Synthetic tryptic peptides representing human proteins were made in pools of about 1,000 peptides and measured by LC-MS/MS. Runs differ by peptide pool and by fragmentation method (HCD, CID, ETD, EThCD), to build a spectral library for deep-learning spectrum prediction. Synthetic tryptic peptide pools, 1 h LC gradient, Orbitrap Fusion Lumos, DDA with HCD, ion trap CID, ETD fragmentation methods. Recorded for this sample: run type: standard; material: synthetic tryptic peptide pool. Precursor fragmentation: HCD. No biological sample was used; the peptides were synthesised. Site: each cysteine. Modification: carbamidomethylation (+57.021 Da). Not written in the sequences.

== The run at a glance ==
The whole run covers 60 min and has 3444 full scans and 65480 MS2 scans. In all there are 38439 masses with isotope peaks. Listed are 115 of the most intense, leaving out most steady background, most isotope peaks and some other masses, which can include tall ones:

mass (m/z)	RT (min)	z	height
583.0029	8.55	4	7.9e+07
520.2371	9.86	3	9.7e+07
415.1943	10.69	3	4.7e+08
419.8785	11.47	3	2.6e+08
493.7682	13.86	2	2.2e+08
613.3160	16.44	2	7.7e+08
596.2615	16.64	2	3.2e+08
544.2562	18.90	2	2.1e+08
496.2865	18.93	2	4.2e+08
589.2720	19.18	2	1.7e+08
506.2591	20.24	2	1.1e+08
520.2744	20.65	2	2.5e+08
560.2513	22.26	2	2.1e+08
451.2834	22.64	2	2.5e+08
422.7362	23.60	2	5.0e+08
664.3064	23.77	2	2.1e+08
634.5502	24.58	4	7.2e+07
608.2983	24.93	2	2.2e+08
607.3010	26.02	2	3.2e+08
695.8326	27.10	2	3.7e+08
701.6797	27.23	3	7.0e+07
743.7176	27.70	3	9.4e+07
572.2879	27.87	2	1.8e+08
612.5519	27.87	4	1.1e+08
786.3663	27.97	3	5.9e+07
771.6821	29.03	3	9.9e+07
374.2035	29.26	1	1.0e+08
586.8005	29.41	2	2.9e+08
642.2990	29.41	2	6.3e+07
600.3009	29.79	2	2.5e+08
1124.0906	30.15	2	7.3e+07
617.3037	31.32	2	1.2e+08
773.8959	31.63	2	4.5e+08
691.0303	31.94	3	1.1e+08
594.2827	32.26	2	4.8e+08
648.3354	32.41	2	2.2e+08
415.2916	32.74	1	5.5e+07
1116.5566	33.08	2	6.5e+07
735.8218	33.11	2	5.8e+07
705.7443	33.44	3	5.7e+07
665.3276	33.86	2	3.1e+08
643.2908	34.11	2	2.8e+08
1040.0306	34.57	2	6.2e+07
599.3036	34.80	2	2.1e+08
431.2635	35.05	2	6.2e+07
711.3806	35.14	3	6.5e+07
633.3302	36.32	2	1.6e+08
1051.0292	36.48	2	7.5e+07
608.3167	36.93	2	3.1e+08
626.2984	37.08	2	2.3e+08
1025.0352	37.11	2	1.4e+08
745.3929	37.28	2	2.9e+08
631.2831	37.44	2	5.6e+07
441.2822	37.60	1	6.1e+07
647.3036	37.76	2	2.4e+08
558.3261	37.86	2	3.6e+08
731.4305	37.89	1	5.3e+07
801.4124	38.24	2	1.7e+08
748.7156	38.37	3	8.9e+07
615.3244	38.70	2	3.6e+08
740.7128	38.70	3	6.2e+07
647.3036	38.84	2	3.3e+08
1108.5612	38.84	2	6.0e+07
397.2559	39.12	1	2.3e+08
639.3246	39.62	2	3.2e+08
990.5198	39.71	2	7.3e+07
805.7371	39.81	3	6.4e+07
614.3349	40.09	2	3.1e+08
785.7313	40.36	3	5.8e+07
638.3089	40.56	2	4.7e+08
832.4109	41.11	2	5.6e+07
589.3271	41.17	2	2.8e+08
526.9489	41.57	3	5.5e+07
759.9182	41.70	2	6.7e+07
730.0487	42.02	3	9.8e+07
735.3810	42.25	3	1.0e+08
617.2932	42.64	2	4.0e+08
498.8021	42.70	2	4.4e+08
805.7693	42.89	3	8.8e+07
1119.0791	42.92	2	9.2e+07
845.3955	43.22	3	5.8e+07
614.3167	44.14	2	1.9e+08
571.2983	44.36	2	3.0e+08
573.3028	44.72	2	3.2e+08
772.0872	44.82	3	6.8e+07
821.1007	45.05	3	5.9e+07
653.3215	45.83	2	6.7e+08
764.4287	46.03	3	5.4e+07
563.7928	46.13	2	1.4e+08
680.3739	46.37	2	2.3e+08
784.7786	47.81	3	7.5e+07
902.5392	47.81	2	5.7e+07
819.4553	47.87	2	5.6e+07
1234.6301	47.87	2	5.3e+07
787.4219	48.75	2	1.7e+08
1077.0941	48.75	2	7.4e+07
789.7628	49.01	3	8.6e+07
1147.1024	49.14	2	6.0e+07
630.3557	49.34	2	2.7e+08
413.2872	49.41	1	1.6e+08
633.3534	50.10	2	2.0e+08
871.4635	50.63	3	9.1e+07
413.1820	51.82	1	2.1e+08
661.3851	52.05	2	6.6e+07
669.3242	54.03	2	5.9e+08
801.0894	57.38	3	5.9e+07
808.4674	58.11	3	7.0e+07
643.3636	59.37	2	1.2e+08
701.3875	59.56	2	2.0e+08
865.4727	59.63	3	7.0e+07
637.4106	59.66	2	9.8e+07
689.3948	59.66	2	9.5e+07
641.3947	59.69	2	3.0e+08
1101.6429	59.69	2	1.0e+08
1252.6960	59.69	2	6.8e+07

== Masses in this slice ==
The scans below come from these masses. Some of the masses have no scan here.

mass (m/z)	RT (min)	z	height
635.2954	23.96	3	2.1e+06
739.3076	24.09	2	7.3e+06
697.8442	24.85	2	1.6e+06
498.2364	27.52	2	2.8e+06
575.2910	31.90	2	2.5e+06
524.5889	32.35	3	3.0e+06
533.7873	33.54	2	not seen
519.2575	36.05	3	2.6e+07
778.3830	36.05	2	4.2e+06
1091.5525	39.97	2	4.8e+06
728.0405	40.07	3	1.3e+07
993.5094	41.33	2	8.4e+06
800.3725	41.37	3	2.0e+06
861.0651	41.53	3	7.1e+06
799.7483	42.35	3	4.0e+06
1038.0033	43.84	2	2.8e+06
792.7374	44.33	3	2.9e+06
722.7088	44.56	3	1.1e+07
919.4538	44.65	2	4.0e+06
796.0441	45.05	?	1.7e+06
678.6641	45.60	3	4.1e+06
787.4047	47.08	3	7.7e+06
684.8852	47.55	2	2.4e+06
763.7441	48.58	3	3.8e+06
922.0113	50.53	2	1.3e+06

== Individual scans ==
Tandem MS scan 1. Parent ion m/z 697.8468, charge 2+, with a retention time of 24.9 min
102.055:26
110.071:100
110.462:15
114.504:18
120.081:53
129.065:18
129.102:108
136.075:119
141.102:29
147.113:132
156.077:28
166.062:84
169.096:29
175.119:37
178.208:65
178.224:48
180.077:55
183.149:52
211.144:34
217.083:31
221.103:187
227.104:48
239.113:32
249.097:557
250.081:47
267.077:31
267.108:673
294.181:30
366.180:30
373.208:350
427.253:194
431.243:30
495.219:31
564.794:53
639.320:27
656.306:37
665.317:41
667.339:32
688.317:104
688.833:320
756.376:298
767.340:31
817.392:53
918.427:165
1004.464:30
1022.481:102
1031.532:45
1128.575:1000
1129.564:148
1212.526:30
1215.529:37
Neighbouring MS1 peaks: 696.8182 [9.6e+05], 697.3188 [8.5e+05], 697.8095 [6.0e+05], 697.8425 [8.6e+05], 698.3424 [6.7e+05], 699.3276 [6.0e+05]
Candidates:
#1 EHPLTSELDPEK 99%
Fragment matches:
- 102.06: a1
- 110.07: immonium H
- 129.10: y1-18
- 147.11: y1
- 183.15: int(PL-28)
- 211.14: int(PL)
- 217.08: int(SE)
- 227.10: int(PE)
- 239.11: a2
- 249.10: b2-18
- 267.11: b2
- 373.21: y3
- 564.79: y10^2
- 665.32: b6
- 688.83: prec-18^2
- 817.39: y7
- 918.43: y8
- 1004.46: b9-18
- 1022.48: b9
- 1031.53: y9
- 1128.58: y10
- 1129.56: y10 13C

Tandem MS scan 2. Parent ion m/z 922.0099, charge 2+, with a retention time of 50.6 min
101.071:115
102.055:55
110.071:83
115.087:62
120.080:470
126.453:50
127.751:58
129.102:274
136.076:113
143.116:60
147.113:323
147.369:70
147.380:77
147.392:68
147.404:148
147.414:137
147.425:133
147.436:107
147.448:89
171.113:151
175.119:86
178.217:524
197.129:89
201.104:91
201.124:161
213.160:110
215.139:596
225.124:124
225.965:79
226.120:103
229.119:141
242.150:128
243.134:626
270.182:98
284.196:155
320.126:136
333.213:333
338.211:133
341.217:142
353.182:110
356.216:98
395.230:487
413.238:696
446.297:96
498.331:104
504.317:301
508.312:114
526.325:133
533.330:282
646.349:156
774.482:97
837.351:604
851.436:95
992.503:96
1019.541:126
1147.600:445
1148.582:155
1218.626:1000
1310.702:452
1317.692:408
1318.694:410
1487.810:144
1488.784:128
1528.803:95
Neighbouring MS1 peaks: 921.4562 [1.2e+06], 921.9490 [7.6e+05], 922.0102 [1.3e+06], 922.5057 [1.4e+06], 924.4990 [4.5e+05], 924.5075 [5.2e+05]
Candidates:
#1 EIIGLVAEEDLQSLSVK 99%
Fragment matches:
- 101.07: immonium Q
- 102.06: a1
- 129.10: y1-18
- 143.12: int(IG-28)
- 147.11: y1
- 171.11: int(IG)
- 201.12: int(SL)
- 213.16: int(LV)
- 215.14: a2
- 225.12: b2-18
- 229.12: int(DL)
- 242.15: int(LQ)
- 243.13: b2
- 270.18: int(GLV)
- 284.20: int(IIG)
- 333.21: y3
- 338.21: b3-18
- 341.22: int(GLVA)
- 356.22: b3
- 395.23: b4-18
- 413.24: b4
- 446.30: y4
- 498.33: a5
- 508.31: b5-18
- 526.33: b5
- 533.33: y5
- 774.48: y7
- 1147.60: y10
- 1218.63: y11
- 1310.70: b12
- 1317.69: y12
- 1318.69: y12 13C
- 1487.81: y14

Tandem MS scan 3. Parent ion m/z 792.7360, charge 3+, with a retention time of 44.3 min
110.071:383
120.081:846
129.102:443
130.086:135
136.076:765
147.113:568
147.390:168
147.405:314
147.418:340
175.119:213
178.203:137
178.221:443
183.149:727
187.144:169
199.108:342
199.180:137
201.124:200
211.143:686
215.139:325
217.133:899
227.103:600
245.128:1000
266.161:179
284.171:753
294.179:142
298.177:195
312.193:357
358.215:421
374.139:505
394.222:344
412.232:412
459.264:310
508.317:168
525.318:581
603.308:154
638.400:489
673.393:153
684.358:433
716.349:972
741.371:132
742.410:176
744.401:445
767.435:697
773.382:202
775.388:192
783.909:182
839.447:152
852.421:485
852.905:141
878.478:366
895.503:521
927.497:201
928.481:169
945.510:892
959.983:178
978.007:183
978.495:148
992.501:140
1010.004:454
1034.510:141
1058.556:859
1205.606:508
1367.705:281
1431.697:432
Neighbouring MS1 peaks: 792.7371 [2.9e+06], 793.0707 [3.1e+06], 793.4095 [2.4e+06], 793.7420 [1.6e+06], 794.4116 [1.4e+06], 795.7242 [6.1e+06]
Candidates:
#1 FPITTLSANPEM[+15.9949]YQELLQHK 95%
Fragment matches:
- 110.07: immonium H
- 120.08: immonium F
- 129.10: y1-18
- 130.09: y1-17
- 136.08: immonium Y
- 147.11: y1
- 183.15: int(PI-28)
- 187.14: int(IT-28)
- 199.11: int(PE-28)
- 201.12: int(LS)
- 211.14: int(PI)
- 215.14: int(IT)
- 217.13: a2
- 227.10: int(PE)
- 245.13: b2
- 266.16: y2-18
- 284.17: y2
- 294.18: int(PIT-18)
- 312.19: int(PIT)
- 358.22: b3
- 374.14: int(PEM[+15.9949])
- 394.22: y3-18
- 412.23: y3
- 459.26: b4
- 525.32: y4
- 603.31: y9^2
- 638.40: y5
- 673.39: b6
- 684.36: y11-64^2
- 716.35: y11^2
- 741.37: y12-64^2
- 742.41: b7-18
- 767.44: y6
- 773.38: y12^2
- 852.42: y14^2
- 878.48: y7-17
- 895.50: y7
- 927.50: b9-18
- 928.48: b9-17
- 945.51: b9
- 978.01: y17-64^2
- 978.50: y17-64^2 13C
- 1010.00: y17^2
- 1058.56: y8
- 1205.61: y9
- 1367.71: y11-64
- 1431.70: y11

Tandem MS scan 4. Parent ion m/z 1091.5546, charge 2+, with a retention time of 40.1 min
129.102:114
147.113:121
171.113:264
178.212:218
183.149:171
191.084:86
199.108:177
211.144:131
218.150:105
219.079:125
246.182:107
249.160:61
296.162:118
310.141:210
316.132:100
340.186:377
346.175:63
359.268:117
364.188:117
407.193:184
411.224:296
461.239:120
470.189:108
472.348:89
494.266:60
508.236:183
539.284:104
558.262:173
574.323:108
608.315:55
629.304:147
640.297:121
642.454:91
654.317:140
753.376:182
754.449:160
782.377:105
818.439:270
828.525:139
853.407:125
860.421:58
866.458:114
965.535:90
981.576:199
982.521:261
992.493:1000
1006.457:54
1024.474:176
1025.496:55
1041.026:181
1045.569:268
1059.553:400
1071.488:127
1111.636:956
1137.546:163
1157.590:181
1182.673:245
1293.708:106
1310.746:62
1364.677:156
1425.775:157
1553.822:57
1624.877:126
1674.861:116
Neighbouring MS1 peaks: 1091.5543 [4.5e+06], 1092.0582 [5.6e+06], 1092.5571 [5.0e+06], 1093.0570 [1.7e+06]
Candidates:
#1 LYSVCYTHIGGLPLNM[+15.9949]SIK 90%
Fragment matches:
- 129.10: y1-18
- 147.11: y1
- 249.16: a2
- 346.18: b3-18
- 364.19: b3
- 494.27: y4
- 608.32: y5
- 754.45: y7-64
- 818.44: y7
- 860.42: y15^2
- 981.58: y10-64
- 1006.46: b8-18
- 1024.47: b8
- 1045.57: y10
- 1059.55: prec-64^2
- 1137.55: b9
- 1364.68: b12

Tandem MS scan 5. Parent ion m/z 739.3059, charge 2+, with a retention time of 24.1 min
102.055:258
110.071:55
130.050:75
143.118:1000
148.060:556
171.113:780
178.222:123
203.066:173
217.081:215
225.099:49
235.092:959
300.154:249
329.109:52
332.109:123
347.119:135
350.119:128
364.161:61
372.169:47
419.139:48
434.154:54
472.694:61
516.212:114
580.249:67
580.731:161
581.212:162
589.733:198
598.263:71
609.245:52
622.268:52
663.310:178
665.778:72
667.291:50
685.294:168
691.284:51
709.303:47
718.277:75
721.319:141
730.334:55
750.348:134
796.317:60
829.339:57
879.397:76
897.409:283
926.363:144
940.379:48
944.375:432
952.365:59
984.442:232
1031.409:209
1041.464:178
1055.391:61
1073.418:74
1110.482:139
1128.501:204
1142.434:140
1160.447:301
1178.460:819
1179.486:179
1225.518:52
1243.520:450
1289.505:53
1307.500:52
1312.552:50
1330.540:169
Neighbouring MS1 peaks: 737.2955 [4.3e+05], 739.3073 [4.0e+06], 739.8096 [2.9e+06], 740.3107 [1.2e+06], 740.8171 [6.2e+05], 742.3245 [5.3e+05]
Candidates:
#1 GLEPEHSFSGSDSE 99%
Fragment matches:
- 102.06: immonium E
- 110.07: immonium H
- 130.05: y1-18
- 143.12: a2
- 148.06: y1
- 171.11: b2
- 203.07: int(SD)
- 217.08: y2-18
- 225.10: int(HS)
- 235.09: y2
- 300.15: b3
- 332.11: y3-18
- 347.12: int(SGSD)
- 350.12: y3
- 364.16: int(PEH)
- 372.17: int(HSF)
- 419.14: y4-18
- 580.73: y11-18^2
- 589.73: y11^2
- 598.26: int(PEHSF)
- 622.27: b12^2
- 663.31: b6
- 665.78: b13^2
- 685.29: int(PEHSFS)
- 750.35: b7
- 879.40: b8-18
- 897.41: b8
- 952.37: y9
- 984.44: b9
- 1041.46: b10
- 1110.48: b11-18
- 1128.50: b11
- 1160.45: y11-18
- 1178.46: y11
- 1225.52: b12-18
- 1243.52: b12
- 1307.50: y12
- 1312.55: b13-18

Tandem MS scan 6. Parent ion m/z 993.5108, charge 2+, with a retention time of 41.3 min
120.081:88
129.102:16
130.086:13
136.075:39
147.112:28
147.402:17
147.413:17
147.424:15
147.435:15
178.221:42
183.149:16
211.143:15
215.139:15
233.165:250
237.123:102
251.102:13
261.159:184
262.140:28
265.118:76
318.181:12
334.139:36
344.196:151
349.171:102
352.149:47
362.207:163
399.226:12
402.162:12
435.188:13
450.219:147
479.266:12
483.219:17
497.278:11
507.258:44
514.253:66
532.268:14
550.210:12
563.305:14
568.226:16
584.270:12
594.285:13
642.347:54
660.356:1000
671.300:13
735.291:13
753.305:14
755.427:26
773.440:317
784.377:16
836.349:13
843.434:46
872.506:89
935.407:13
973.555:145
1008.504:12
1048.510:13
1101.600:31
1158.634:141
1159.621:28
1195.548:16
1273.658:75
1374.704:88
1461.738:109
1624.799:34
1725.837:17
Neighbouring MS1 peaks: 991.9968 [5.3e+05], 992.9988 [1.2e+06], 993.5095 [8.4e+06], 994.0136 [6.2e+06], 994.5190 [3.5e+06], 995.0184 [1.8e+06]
Candidates:
#1 FITYSTDGQTVLPLTSDK 99%
Fragment matches:
- 120.08: immonium F
- 129.10: y1-18
- 130.09: y1-17
- 136.08: immonium Y
- 147.11: y1
- 183.15: int(LP-28)
- 211.14: int(LP)
- 215.14: int(IT)
- 233.17: a2
- 237.12: int(TY-28)
- 251.10: int(YS)
- 261.16: b2
- 262.14: y2
- 265.12: int(TY)
- 334.14: int(TYS-18)
- 344.20: b3-18
- 349.17: y3
- 352.15: int(TYS)
- 362.21: b3
- 399.23: int(PLTS)
- 402.16: int(TDGQ)
- 450.22: y4
- 507.26: b4-18
- 514.25: int(PLTSD)
- 563.31: y5
- 594.29: b5-18
- 642.35: y6-18
- 660.36: y6
- 755.43: y7-18
- 773.44: y7
- 872.51: y8
- 973.56: y9
- 1101.60: y10
- 1158.63: y11
- 1159.62: y11 13C
- 1195.55: b11-18
- 1273.66: y12
- 1374.70: y13
- 1461.74: y14
- 1624.80: y15
- 1725.84: y16

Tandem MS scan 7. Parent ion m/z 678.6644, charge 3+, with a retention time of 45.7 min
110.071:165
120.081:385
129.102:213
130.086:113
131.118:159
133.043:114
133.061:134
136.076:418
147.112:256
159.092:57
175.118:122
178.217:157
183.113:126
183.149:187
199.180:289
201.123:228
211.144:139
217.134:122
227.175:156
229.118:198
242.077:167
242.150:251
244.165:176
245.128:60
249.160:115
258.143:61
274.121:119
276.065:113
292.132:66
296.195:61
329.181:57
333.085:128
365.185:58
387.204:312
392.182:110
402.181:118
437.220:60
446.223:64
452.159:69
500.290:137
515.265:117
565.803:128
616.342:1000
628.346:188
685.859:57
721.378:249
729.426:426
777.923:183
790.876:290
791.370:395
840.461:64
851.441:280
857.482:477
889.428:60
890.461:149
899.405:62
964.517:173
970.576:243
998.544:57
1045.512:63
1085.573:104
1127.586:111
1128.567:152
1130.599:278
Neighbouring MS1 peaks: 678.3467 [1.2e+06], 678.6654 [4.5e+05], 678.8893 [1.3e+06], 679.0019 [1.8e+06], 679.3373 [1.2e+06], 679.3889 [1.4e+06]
Candidates:
#1 DCGFLADGLSGLNVHIAM[+15.9949]K 99%
Fragment matches:
- 110.07: immonium H
- 120.08: immonium F
- 129.10: y1-18
- 130.09: y1-17
- 133.04: immonium C(cam)
- 147.11: y1
- 258.14: int(GLS)
- 276.07: b2
- 333.09: b3
- 365.19: y3
- 628.35: y12^2
- 685.86: y13^2
- 721.38: y14^2
- 777.92: y15^2
- 851.44: y16^2
- 998.54: y9
- 1085.57: y10

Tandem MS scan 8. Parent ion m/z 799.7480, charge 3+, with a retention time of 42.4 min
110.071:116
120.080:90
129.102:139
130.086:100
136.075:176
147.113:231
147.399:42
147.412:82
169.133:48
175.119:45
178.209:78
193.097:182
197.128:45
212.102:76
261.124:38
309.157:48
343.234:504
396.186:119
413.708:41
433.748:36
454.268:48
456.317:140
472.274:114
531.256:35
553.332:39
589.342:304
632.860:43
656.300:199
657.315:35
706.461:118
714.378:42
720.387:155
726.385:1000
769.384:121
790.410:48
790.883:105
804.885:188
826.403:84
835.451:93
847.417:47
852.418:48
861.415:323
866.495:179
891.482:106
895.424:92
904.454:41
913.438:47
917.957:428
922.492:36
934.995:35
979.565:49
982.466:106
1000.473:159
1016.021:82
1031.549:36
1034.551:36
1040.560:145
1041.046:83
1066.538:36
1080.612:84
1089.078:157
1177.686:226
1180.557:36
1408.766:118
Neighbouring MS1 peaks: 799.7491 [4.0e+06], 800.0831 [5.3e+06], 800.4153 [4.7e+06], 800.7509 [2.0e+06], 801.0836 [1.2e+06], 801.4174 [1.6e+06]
Candidates:
#1 GYPPNSPYIGSSPTLCHLLPVK 99%
Fragment matches:
- 110.07: immonium H
- 129.10: y1-18
- 130.09: y1-17
- 136.08: immonium Y
- 147.11: y1
- 193.10: a2
- 309.16: int(PPN)
- 343.23: y3
- 396.19: int(PPNS)
- 433.75: y7^2
- 456.32: y4
- 589.34: y10^2
- 632.86: y11^2
- 656.30: int(PPNSPY)
- 706.46: y6
- 726.39: y20^3
- 866.50: y7
- 891.48: y16^2
- 935.00: y17^2
- 979.57: y8
- 1031.55: y19-18^2
- 1040.56: y19^2
- 1041.05: y19^2 13C
- 1080.61: y9
- 1089.08: y20^2
- 1177.69: y10
- 1408.77: y13

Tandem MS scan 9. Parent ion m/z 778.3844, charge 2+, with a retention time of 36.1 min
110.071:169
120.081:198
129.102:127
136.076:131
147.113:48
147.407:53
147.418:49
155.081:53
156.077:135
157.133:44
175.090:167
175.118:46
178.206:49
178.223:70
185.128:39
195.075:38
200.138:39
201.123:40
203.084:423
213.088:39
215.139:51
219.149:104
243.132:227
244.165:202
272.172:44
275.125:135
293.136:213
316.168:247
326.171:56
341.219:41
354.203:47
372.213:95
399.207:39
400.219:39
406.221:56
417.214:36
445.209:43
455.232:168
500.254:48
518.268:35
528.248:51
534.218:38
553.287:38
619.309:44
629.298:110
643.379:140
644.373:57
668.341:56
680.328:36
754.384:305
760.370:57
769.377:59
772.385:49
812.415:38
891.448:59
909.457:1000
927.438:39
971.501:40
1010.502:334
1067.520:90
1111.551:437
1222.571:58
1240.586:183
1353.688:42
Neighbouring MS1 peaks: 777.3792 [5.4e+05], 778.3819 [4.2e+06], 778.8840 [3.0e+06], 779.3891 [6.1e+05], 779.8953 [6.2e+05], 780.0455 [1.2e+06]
Candidates:
#1 MALETTPTSAFLHH 99%
Fragment matches:
- 110.07: immonium H
- 120.08: immonium F
- 156.08: y1
- 157.13: int(AL-28)
- 175.09: a2
- 185.13: int(AL)
- 203.08: b2
- 215.14: int(LE-28)
- 243.13: int(LE)
- 275.13: y2-18
- 293.14: y2
- 316.17: b3
- 406.22: y3
- 417.21: a4
- 445.21: b4
- 455.23: y8^2
- 528.25: b5-18
- 553.29: y4
- 629.30: b6-18
- 668.34: y12-18^2
- 769.38: prec-18^2
- 891.45: y8-18
- 909.46: y8
- 1010.50: y9
- 1111.55: y10
- 1240.59: y11
- 1353.69: y12

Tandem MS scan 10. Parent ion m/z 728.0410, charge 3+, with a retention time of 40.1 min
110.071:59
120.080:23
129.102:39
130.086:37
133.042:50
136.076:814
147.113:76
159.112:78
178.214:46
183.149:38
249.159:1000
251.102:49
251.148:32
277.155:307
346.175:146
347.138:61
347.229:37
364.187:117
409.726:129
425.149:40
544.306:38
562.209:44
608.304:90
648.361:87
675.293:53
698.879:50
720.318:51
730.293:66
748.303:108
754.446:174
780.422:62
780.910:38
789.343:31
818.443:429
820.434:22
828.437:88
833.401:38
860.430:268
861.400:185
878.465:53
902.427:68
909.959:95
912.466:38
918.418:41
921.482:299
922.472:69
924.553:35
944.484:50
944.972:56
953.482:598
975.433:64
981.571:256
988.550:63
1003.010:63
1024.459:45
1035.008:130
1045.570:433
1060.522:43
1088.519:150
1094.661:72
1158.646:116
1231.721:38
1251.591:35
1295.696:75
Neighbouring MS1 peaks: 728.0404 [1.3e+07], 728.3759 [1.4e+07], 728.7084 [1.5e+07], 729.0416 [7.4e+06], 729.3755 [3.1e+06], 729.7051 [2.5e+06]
Same neutral mass as scan 4, in a different charge state and at about the same time. Recurring here: scan 4's b3, b8, y1, y5, y7, y10 and y15^2.
Candidates:
#1 LYSVCYTHIGGLPLNM[+15.9949]SIK 99%
Fragment matches:
- 110.07: immonium H
- 129.10: y1-18
- 130.09: y1-17
- 133.04: immonium C(cam)
- 136.08: immonium Y
- 147.11: y1
- 249.16: a2
- 251.10: int(YS)
- 251.15: int(HI)
- 277.16: b2
- 346.18: b3-18
- 347.14: int(SVC)
- 347.23: y3
- 364.19: b3
- 409.73: y7^2
- 425.15: int(CYT)
- 544.31: y5-64
- 562.21: int(CYTH)
- 608.30: y5
- 648.36: y12^2
- 698.88: y13^2
- 754.45: y7-64
- 780.42: y14^2
- 818.44: y7
- 828.44: y15-64^2
- 860.43: y15^2
- 909.96: y16^2
- 921.48: y17-64^2
- 924.55: y9-64
- 944.48: y17-18^2
- 944.97: y17-17^2
- 953.48: y17^2
- 981.57: y10-64
- 988.55: y9
- 1003.01: y18-64^2
- 1024.46: b8
- 1035.01: y18^2
- 1045.57: y10
- 1094.66: y11-64
- 1158.65: y11
- 1231.72: y12-64
- 1251.59: b11
- 1295.70: y12

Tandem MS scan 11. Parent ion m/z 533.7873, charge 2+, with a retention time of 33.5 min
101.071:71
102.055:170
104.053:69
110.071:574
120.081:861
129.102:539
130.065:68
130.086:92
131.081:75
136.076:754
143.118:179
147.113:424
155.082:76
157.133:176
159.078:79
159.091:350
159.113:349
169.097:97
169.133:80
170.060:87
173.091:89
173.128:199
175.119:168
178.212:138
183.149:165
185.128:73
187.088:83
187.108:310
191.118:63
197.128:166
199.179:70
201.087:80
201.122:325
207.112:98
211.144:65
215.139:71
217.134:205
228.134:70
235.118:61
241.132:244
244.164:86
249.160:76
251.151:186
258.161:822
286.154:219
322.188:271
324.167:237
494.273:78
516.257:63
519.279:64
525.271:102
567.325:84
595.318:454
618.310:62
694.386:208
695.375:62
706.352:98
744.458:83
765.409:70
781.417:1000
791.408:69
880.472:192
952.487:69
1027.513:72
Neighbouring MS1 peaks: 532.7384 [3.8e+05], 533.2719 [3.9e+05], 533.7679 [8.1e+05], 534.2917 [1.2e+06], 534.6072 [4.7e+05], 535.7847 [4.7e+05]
Candidates:
#1 WVSSLAVHPA 99%
Fragment matches:
- 110.07: immonium H
- 159.09: immonium W
- 169.10: y2-18
- 187.11: y2
- 258.16: a2
- 286.15: b2
- 324.17: y3
- 494.27: y5
- 525.27: prec-17^2
- 694.39: y7
- 781.42: y8
- 880.47: b8

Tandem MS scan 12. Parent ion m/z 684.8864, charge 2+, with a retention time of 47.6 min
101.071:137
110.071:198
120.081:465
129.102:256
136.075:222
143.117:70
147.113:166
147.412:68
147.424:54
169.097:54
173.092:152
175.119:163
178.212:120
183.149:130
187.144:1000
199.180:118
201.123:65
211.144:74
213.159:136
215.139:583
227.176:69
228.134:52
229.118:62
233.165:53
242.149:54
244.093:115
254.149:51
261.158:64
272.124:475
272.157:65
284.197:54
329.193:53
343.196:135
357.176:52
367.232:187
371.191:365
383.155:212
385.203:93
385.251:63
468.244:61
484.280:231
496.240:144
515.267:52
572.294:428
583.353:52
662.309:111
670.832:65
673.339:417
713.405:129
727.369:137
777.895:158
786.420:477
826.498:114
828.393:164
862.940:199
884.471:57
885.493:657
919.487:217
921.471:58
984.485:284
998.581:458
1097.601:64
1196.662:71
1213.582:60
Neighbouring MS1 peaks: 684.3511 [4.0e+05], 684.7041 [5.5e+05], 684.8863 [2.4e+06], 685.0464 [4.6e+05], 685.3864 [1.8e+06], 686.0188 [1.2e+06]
Candidates:
#1 GDVVIVLTGWRPG 99%
Fragment matches:
- 173.09: y2
- 254.15: int(LTG-18)
- 272.12: b3
- 272.16: int(LTG)
- 329.19: y3
- 343.20: a4
- 371.19: b4
- 385.20: y7-17^2
- 484.28: b5
- 515.27: y4
- 572.29: y5
- 673.34: y6
- 786.42: y7
- 885.49: y8
- 998.58: y9
- 1196.66: b11

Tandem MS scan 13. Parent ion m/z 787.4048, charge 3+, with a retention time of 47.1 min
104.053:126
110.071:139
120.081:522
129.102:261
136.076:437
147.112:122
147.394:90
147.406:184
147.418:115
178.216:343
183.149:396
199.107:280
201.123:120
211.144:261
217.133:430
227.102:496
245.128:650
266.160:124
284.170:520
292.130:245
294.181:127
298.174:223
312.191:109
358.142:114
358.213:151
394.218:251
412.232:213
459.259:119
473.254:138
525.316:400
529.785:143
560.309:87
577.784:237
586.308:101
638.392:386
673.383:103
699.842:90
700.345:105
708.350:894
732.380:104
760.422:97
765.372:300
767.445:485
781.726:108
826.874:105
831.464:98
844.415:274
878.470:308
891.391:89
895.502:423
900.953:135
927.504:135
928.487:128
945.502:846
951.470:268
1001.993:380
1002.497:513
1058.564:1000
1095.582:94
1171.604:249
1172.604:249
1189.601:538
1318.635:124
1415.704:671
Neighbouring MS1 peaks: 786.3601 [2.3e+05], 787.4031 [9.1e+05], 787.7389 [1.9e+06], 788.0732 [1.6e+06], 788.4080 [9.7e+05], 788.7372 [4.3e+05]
Against scan 3, this peptide measures about 15.99 Da lighter. Shared peaks include scan 3's y1, y2, y3, y4, y5, y6, y7 and y8. Moved by the same mass, divided by the ion's charge: that scan's y9 to 1189.60, y11 to 1415.70, y11^2 to 708.35, y12^2 to 765.37, y14^2 to 844.42.
Candidates:
#1 FPITTLSANPEMYQELLQHK 98%
Fragment matches:
- 104.05: immonium M
- 110.07: immonium H
- 120.08: immonium F
- 129.10: y1-18
- 136.08: immonium Y
- 147.11: y1
- 183.15: int(PI-28)
- 199.11: int(PE-28)
- 201.12: int(LS)
- 211.14: int(PI)
- 217.13: a2
- 227.10: int(PE)
- 245.13: b2
- 266.16: y2-18
- 284.17: y2
- 292.13: int(YQ)
- 294.18: int(PIT-18)
- 312.19: int(PIT)
- 358.14: int(PEM)
- 358.21: b3
- 394.22: y3-18
- 412.23: y3
- 459.26: b4
- 525.32: y4
- 529.79: y8^2
- 560.31: b5
- 586.31: y9-18^2
- 638.39: y5
- 673.38: b6
- 699.84: y11-17^2
- 700.35: y11-17^2 13C
- 708.35: y11^2
- 760.42: b7
- 765.37: y12^2
- 767.45: y6
- 781.73: prec-17^3
- 831.46: b8
- 844.42: y14^2
- 878.47: y7-17
- 895.50: y7
- 900.95: y15^2
- 927.50: b9-18
- 928.49: b9-17
- 945.50: b9
- 951.47: y16^2
- 1001.99: y17^2
- 1002.50: y17^2 13C
- 1058.56: y8
- 1171.60: b11
- 1172.60: y9-17
- 1189.60: y9
- 1318.64: y10
- 1415.70: y11

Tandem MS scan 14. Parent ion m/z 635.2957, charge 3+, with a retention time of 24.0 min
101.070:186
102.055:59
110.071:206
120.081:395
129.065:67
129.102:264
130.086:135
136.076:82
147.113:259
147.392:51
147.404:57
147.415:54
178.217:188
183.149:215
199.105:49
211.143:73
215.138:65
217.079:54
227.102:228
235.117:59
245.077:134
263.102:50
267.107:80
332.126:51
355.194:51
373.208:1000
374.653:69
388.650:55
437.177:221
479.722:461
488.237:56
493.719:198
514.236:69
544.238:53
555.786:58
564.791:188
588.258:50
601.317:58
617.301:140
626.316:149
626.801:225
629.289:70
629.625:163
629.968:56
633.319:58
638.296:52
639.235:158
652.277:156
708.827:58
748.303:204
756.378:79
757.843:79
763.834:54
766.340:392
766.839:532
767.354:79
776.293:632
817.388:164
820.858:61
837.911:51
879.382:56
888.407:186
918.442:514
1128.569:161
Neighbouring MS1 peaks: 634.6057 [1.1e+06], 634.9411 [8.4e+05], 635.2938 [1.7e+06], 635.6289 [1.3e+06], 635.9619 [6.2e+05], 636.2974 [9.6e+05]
Relative to scan 1, the neutral mass is about 509.19 Da heavier. Recurring here: that scan's y1, y3, y7, y8, y10 and y10^2. Moved by the same mass: scan 1's b2 to 776.29 (b7 here).
Candidates:
#1 GADEHEHPLTSELDPEK 99%
Fragment matches:
- 101.07: a2
- 102.06: immonium E
- 110.07: immonium H
- 129.07: b2
- 129.10: y1-18
- 130.09: y1-17
- 147.11: y1
- 183.15: int(PL-28)
- 199.11: int(PE-28)
- 211.14: int(PL)
- 215.14: int(LT)
- 217.08: int(SE)
- 227.10: int(PE)
- 235.12: int(HP)
- 245.08: int(DE)
- 267.11: int(EH)
- 355.19: y3-18
- 373.21: y3
- 388.65: b7^2
- 437.18: b8^2
- 488.24: y4
- 493.72: b9^2
- 544.24: b10^2
- 555.79: y10-18^2
- 564.79: y10^2
- 601.32: y5
- 629.29: prec-18^3
- 633.32: y11^2
- 639.24: b6
- 652.28: b12^2
- 708.83: b13^2
- 748.30: a7
- 766.34: b14^2
- 766.84: b14^2 13C
- 767.35: b14^2 13C2
- 776.29: b7
- 817.39: y7
- 879.38: b16^2
- 888.41: y15^2
- 918.44: y8
- 1128.57: y10

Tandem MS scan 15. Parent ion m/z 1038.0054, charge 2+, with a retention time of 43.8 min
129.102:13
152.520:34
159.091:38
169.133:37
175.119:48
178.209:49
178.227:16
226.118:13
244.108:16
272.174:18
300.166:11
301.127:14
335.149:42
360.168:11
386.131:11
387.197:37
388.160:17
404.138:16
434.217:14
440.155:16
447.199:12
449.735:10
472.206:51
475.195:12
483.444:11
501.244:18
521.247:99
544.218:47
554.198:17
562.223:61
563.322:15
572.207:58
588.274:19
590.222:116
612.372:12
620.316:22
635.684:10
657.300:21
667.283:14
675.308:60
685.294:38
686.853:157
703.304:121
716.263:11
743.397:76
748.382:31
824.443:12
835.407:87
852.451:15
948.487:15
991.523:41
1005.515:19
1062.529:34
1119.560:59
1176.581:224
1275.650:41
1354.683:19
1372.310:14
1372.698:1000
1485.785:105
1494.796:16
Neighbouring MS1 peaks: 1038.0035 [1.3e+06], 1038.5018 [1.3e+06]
Candidates:
#1 DSSGGWLPVGGGGLSQVSVCR 99%
Fragment matches:
- 159.09: immonium W
- 175.12: y1
- 244.11: int(GW)
- 272.17: int(WL-28)
- 300.17: int(WL)
- 301.13: int(GGW)
- 335.15: y2
- 386.13: b5-18
- 388.16: int(SGGW)
- 404.14: b5
- 434.22: y3
- 521.25: y4
- 562.22: a6
- 572.21: b6-18
- 590.22: b6
- 620.32: y5
- 675.31: a7
- 685.29: b7-18
- 686.85: y14^2
- 703.30: b7
- 743.40: y15^2
- 748.38: y6
- 835.41: y7
- 948.49: y8
- 1005.52: y9
- 1062.53: y10
- 1119.56: y11
- 1176.58: y12
- 1275.65: y13
- 1354.68: y14-18
- 1372.70: y14
- 1485.79: y15

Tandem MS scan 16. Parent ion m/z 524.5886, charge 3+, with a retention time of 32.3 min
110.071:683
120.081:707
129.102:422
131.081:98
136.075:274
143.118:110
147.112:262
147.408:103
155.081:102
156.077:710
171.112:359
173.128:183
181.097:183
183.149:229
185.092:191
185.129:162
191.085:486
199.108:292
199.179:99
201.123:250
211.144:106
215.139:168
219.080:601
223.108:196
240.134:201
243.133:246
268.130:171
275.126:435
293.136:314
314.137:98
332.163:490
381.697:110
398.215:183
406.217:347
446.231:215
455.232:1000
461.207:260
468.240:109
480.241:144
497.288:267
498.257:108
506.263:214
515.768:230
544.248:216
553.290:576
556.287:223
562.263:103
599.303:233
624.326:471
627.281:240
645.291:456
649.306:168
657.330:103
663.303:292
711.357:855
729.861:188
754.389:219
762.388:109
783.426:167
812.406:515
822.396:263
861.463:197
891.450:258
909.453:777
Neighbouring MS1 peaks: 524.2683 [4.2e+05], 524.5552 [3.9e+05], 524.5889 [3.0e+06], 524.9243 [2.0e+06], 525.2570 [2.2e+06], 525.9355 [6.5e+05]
Relative to scan 9, the neutral mass is about 15.99 Da heavier. Shared peaks include scan 9's y1, y2, y3, y4, y8 and y8^2. Moved by the same mass: that scan's b2 to 219.08, b3 to 332.16, b4 to 461.21.
Candidates:
#1 M[+15.9949]ALETTPTSAFLHH 99%
Fragment matches:
- 110.07: immonium H
- 120.08: immonium F
- 155.08: b2-64
- 156.08: y1
- 171.11: int(TP-28)
- 181.10: int(TP-18)
- 185.13: int(AL)
- 191.09: a2
- 199.11: int(TP)
- 215.14: int(LE-28)
- 219.08: b2
- 243.13: int(LE)
- 275.13: y2-18
- 293.14: y2
- 332.16: b3
- 398.22: int(FLH)
- 406.22: y3
- 446.23: y8-18^2
- 455.23: y8^2
- 461.21: b4
- 498.26: b5-64
- 544.25: b5-18
- 553.29: y4
- 556.29: y10^2
- 599.30: b6-64
- 624.33: y5
- 645.29: b6-18
- 663.30: b6
- 711.36: y6
- 812.41: y7
- 891.45: y8-18
- 909.45: y8

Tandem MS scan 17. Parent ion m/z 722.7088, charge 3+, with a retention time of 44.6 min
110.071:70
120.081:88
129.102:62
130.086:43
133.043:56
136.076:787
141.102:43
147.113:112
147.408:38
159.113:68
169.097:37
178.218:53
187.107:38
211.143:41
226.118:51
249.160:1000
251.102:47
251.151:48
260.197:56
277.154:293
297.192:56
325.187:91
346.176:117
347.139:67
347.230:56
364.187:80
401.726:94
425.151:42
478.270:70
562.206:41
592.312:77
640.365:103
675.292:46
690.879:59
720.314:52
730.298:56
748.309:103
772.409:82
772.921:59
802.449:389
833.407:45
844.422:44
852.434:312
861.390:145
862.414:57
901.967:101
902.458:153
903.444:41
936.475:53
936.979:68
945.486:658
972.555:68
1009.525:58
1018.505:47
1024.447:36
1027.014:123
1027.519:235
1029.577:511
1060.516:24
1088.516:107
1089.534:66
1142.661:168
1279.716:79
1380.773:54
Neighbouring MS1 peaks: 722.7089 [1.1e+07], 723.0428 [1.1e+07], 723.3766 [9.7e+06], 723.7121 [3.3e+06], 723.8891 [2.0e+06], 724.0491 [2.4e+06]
Relative to scan 4, this peptide measures about 15.99 Da lighter. Recurring here: that scan's b3 and y1. Moved by the same mass, divided by the ion's charge: that scan's y4 to 478.27, y5 to 592.31, y7 to 802.45, y10 to 1029.58, y15^2 to 852.43.
Candidates:
#1 LYSVCYTHIGGLPLNMSIK 99%
Fragment matches:
- 110.07: immonium H
- 129.10: y1-18
- 130.09: y1-17
- 133.04: immonium C(cam)
- 136.08: immonium Y
- 147.11: y1
- 159.11: int(SV-28)
- 169.10: int(SV-18)
- 187.11: int(SV)
- 211.14: int(LP)
- 249.16: a2
- 251.10: int(YS)
- 251.15: int(HI)
- 260.20: y2
- 277.15: b2
- 325.19: int(PLN)
- 346.18: b3-18
- 347.14: int(SVC)
- 347.23: y3
- 364.19: b3
- 401.73: y7^2
- 425.15: int(CYT)
- 478.27: y4
- 562.21: int(CYTH)
- 592.31: y5
- 640.37: y12^2
- 802.45: y7
- 852.43: y15^2
- 901.97: y16^2
- 902.46: y16^2 13C
- 936.48: y17-18^2
- 936.98: y17-17^2
- 945.49: y17^2
- 972.56: y9
- 1018.51: y18-17^2
- 1024.45: b8
- 1027.01: y18^2
- 1027.52: y18^2 13C
- 1029.58: y10
- 1142.66: y11
- 1279.72: y12
- 1380.77: y13

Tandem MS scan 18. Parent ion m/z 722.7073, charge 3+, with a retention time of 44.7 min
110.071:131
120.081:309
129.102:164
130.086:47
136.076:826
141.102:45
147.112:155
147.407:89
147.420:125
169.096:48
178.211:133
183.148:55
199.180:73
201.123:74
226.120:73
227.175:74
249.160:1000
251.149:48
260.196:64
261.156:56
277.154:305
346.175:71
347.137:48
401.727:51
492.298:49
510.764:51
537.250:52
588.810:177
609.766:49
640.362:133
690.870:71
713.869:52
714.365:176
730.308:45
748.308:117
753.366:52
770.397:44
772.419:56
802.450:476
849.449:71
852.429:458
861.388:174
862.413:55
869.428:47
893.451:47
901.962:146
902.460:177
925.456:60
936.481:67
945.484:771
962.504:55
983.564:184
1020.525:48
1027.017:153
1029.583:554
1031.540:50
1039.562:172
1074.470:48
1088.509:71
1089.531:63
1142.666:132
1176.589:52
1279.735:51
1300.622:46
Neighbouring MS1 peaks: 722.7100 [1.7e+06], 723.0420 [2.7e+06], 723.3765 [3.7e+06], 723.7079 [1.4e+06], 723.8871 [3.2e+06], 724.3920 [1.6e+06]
Same precursor as scan 17 and at about the same time. Shared peaks include scan 17's y10, y11, y12, y12^2, y15^2, y16^2, y17^2 and y18^2.
Candidates:
#1 LYSVCYTHIGGLPLNMSIK 99%
Fragment matches:
- 110.07: immonium H
- 129.10: y1-18
- 130.09: y1-17
- 136.08: immonium Y
- 147.11: y1
- 201.12: int(SI)
- 249.16: a2
- 251.15: int(HI)
- 260.20: y2
- 277.15: b2
- 346.18: b3-18
- 347.14: int(SVC)
- 401.73: y7^2
- 640.36: y12^2
- 772.42: y14^2
- 802.45: y7
- 852.43: y15^2
- 893.45: y16-17^2
- 901.96: y16^2
- 902.46: y16^2 13C
- 936.48: y17-18^2
- 945.48: y17^2
- 1027.02: y18^2
- 1029.58: y10
- 1142.67: y11
- 1279.74: y12

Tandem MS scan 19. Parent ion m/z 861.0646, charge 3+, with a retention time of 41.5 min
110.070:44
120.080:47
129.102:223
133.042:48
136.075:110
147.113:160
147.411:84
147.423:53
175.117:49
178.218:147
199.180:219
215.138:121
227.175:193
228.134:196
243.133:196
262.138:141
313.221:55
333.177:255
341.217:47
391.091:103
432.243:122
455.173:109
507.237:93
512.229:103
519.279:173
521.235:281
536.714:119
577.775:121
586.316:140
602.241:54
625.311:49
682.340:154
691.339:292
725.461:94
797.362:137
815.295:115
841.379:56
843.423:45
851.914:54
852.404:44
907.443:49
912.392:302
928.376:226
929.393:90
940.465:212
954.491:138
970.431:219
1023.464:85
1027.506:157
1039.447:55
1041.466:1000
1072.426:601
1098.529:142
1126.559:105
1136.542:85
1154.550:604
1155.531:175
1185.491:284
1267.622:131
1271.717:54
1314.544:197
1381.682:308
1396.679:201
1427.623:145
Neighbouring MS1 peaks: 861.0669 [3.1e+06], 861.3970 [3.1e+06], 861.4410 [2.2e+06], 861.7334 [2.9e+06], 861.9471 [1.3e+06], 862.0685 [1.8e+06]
Candidates:
#1 LLTCHSEEAILELCDDYSVADK 99%
Fragment matches:
- 110.07: immonium H
- 129.10: y1-18
- 133.04: immonium C(cam)
- 136.08: immonium Y
- 147.11: y1
- 199.18: a2
- 215.14: int(LT)
- 227.18: b2
- 243.13: int(LE)
- 262.14: y2
- 333.18: y3
- 391.09: int(CDD)
- 432.24: y4
- 512.23: b9-18^2
- 519.28: y5
- 521.24: b9^2
- 536.71: y9^2
- 577.78: b10^2
- 625.31: b5
- 682.34: y6
- 797.36: y7
- 841.38: b7
- 912.39: y8
- 970.43: b8
- 1023.46: b9-18
- 1041.47: b9
- 1072.43: y9
- 1126.56: a10
- 1136.54: b10-18
- 1154.55: b10
- 1185.49: y10
- 1267.62: b11
- 1314.54: y11
- 1396.68: b12
- 1427.62: y12

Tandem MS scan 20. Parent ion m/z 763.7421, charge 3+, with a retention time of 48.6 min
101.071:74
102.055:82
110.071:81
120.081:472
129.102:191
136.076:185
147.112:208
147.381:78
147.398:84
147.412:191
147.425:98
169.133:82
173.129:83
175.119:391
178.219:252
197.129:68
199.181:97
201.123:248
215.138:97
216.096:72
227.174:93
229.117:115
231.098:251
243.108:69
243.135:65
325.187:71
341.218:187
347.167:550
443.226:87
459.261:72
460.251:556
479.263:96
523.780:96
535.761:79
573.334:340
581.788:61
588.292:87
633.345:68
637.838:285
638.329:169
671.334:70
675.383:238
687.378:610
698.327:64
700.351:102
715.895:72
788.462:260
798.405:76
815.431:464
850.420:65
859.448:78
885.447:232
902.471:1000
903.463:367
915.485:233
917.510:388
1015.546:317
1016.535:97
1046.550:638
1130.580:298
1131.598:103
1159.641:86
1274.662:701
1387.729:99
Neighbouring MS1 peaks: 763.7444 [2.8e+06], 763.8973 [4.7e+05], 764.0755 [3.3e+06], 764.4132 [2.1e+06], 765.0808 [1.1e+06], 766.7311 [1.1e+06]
Candidates:
#1 LLDHPVLEELDLSQNLIGDR 99%
Fragment matches:
- 101.07: immonium Q
- 102.06: immonium E
- 110.07: immonium H
- 169.13: int(PV-28)
- 173.13: int(LS-28)
- 175.12: y1
- 197.13: int(PV)
- 199.18: a2
- 201.12: int(LS)
- 215.14: int(LE-28)
- 216.10: int(SQ)
- 227.17: b2
- 229.12: int(LD)
- 243.11: int(QN)
- 243.14: int(LE)
- 341.22: int(NLI)
- 347.17: y3
- 443.23: y4-17
- 459.26: b8^2
- 460.25: y4
- 479.26: b4
- 523.78: b9^2
- 573.33: y5
- 637.84: b11^2
- 638.33: b11^2 13C
- 675.38: b6
- 687.38: y6
- 788.46: b7
- 798.41: y7-17
- 815.43: y7
- 885.45: y8-17
- 902.47: y8
- 903.46: y8 13C
- 915.49: b16^2
- 917.51: b8
- 1015.55: y9
- 1016.54: y9 13C
- 1046.55: b9
- 1130.58: y10
- 1131.60: y10 13C
- 1159.64: b10
- 1274.66: b11

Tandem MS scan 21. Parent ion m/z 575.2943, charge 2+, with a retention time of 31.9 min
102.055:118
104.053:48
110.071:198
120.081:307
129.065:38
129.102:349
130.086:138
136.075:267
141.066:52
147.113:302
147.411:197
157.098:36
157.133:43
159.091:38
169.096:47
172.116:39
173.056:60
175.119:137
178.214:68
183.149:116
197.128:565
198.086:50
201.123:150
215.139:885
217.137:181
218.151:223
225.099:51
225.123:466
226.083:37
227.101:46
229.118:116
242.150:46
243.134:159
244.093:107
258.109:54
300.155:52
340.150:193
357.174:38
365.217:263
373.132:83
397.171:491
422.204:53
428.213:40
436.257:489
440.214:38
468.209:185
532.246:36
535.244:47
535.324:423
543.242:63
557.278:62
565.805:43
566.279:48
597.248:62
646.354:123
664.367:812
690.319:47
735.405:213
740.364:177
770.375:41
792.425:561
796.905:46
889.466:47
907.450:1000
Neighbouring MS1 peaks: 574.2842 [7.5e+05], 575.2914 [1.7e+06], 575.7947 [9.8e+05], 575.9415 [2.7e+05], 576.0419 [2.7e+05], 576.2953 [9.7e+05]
Candidates:
#1 ELDGAEVAFAK 99%
Fragment matches:
- 102.06: a1
- 120.08: immonium F
- 129.07: int(GA)
- 129.10: y1-18
- 130.09: y1-17
- 147.11: y1
- 173.06: int(DG)
- 201.12: y2-17
- 215.14: a2
- 218.15: y2
- 225.12: b2-18
- 229.12: int(LD)
- 243.13: b2
- 244.09: int(DGA)
- 258.11: int(GAE)
- 300.16: int(AEV)
- 340.15: b3-18
- 357.17: int(LDGA)
- 365.22: y3
- 373.13: int(DGAE)
- 397.17: b4-18
- 436.26: y4
- 468.21: b5-18
- 535.32: y5
- 597.25: b6-18
- 646.35: y6-18
- 664.37: y6
- 735.41: y7
- 792.43: y8
- 907.45: y9

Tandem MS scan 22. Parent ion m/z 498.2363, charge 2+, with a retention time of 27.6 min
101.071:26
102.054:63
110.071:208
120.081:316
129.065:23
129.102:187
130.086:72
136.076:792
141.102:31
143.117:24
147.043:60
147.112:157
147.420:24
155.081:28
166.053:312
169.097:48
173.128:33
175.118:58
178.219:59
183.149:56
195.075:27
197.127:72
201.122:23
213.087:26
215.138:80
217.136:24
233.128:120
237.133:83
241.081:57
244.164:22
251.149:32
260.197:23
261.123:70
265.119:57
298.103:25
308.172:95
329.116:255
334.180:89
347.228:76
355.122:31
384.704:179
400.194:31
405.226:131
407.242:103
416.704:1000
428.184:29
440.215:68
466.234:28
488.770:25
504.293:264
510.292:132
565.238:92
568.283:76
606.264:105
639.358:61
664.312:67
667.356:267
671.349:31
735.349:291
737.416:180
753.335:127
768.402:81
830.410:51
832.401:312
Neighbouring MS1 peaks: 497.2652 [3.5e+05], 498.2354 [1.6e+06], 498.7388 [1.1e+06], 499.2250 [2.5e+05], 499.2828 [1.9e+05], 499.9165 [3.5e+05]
Candidates:
#1 YPAVHVYM[+15.9949] 99%
Fragment matches:
- 102.05: y1-64
- 110.07: immonium H
- 136.08: immonium Y
- 141.10: int(PA-28)
- 166.05: y1
- 169.10: int(PA)
- 233.13: a2
- 237.13: int(VH)
- 261.12: b2
- 265.12: y2-64
- 308.17: int(AVH)
- 329.12: y2
- 334.18: b6^2
- 384.70: y7-64^2
- 400.19: int(HVY)
- 405.23: int(PAVH)
- 407.24: int(AVHV)
- 416.70: y7^2
- 428.18: y3
- 466.23: prec-64^2
- 504.29: int(PAVHV)
- 565.24: y4
- 568.28: b5
- 639.36: a6
- 664.31: y5
- 667.36: b6
- 671.35: y6-64
- 735.35: y6
- 768.40: y7-64
- 830.41: b7
- 832.40: y7

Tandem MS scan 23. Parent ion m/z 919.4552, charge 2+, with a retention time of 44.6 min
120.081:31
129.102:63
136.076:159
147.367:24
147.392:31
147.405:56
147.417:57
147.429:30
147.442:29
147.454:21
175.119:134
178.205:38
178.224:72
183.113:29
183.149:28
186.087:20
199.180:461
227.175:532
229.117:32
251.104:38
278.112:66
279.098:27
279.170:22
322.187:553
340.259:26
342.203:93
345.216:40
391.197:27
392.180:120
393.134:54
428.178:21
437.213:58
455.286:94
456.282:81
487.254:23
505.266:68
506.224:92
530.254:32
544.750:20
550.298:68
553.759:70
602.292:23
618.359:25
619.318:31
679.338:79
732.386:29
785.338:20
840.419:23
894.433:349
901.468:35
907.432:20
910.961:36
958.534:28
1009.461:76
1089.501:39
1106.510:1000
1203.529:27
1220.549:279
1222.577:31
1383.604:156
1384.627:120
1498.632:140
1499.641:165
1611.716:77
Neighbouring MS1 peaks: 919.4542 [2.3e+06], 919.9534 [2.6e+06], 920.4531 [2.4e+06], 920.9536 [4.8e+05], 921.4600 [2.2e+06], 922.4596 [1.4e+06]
Candidates:
#1 LLIDYNPDSQELDFR 99%
Fragment matches:
- 120.08: immonium F
- 136.08: immonium Y
- 175.12: y1
- 199.18: a2
- 227.18: b2
- 229.12: int(ID)
- 251.10: int(DY-28)
- 278.11: int(YN)
- 279.10: int(DY)
- 322.19: y2
- 340.26: b3
- 342.20: int(LID)
- 392.18: int(IDY)
- 393.13: int(DYN)
- 428.18: int(PDSQ)
- 437.21: y3
- 455.29: b4
- 505.27: int(LIDY)
- 506.22: int(IDYN)
- 544.75: y9-18^2
- 550.30: y4
- 553.76: y9^2
- 618.36: b5
- 679.34: y5
- 732.39: b6
- 894.43: y7
- 1009.46: y8
- 1106.51: y9
- 1203.53: y10-17
- 1220.55: y10
- 1383.60: y11
- 1384.63: y11 13C
- 1498.63: y12
- 1499.64: y12 13C
- 1611.72: y13

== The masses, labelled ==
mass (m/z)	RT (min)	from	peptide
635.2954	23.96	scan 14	GADEHEHPLTSELDPEK
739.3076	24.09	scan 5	GLEPEHSFSGSDSE
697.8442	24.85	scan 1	EHPLTSELDPEK
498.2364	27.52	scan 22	YPAVHVYM[+15.9949]
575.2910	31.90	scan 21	ELDGAEVAFAK
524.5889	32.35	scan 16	M[+15.9949]ALETTPTSAFLHH
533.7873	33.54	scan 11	WVSSLAVHPA
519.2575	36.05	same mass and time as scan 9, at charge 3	MALETTPTSAFLHH
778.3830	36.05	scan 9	MALETTPTSAFLHH
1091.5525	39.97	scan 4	LYSVCYTHIGGLPLNM[+15.9949]SIK
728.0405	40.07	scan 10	LYSVCYTHIGGLPLNM[+15.9949]SIK
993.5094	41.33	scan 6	FITYSTDGQTVLPLTSDK
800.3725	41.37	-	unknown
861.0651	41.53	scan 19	LLTCHSEEAILELCDDYSVADK
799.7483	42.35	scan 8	GYPPNSPYIGSSPTLCHLLPVK
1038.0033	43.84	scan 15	DSSGGWLPVGGGGLSQVSVCR
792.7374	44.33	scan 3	FPITTLSANPEM[+15.9949]YQELLQHK
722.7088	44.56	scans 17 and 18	LYSVCYTHIGGLPLNMSIK
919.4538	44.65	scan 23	LLIDYNPDSQELDFR
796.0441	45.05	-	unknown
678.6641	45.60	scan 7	DCGFLADGLSGLNVHIAM[+15.9949]K
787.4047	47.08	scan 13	FPITTLSANPEMYQELLQHK
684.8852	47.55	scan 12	GDVVIVLTGWRPG
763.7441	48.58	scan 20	LLDHPVLEELDLSQNLIGDR
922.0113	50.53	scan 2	EIIGLVAEEDLQSLSVK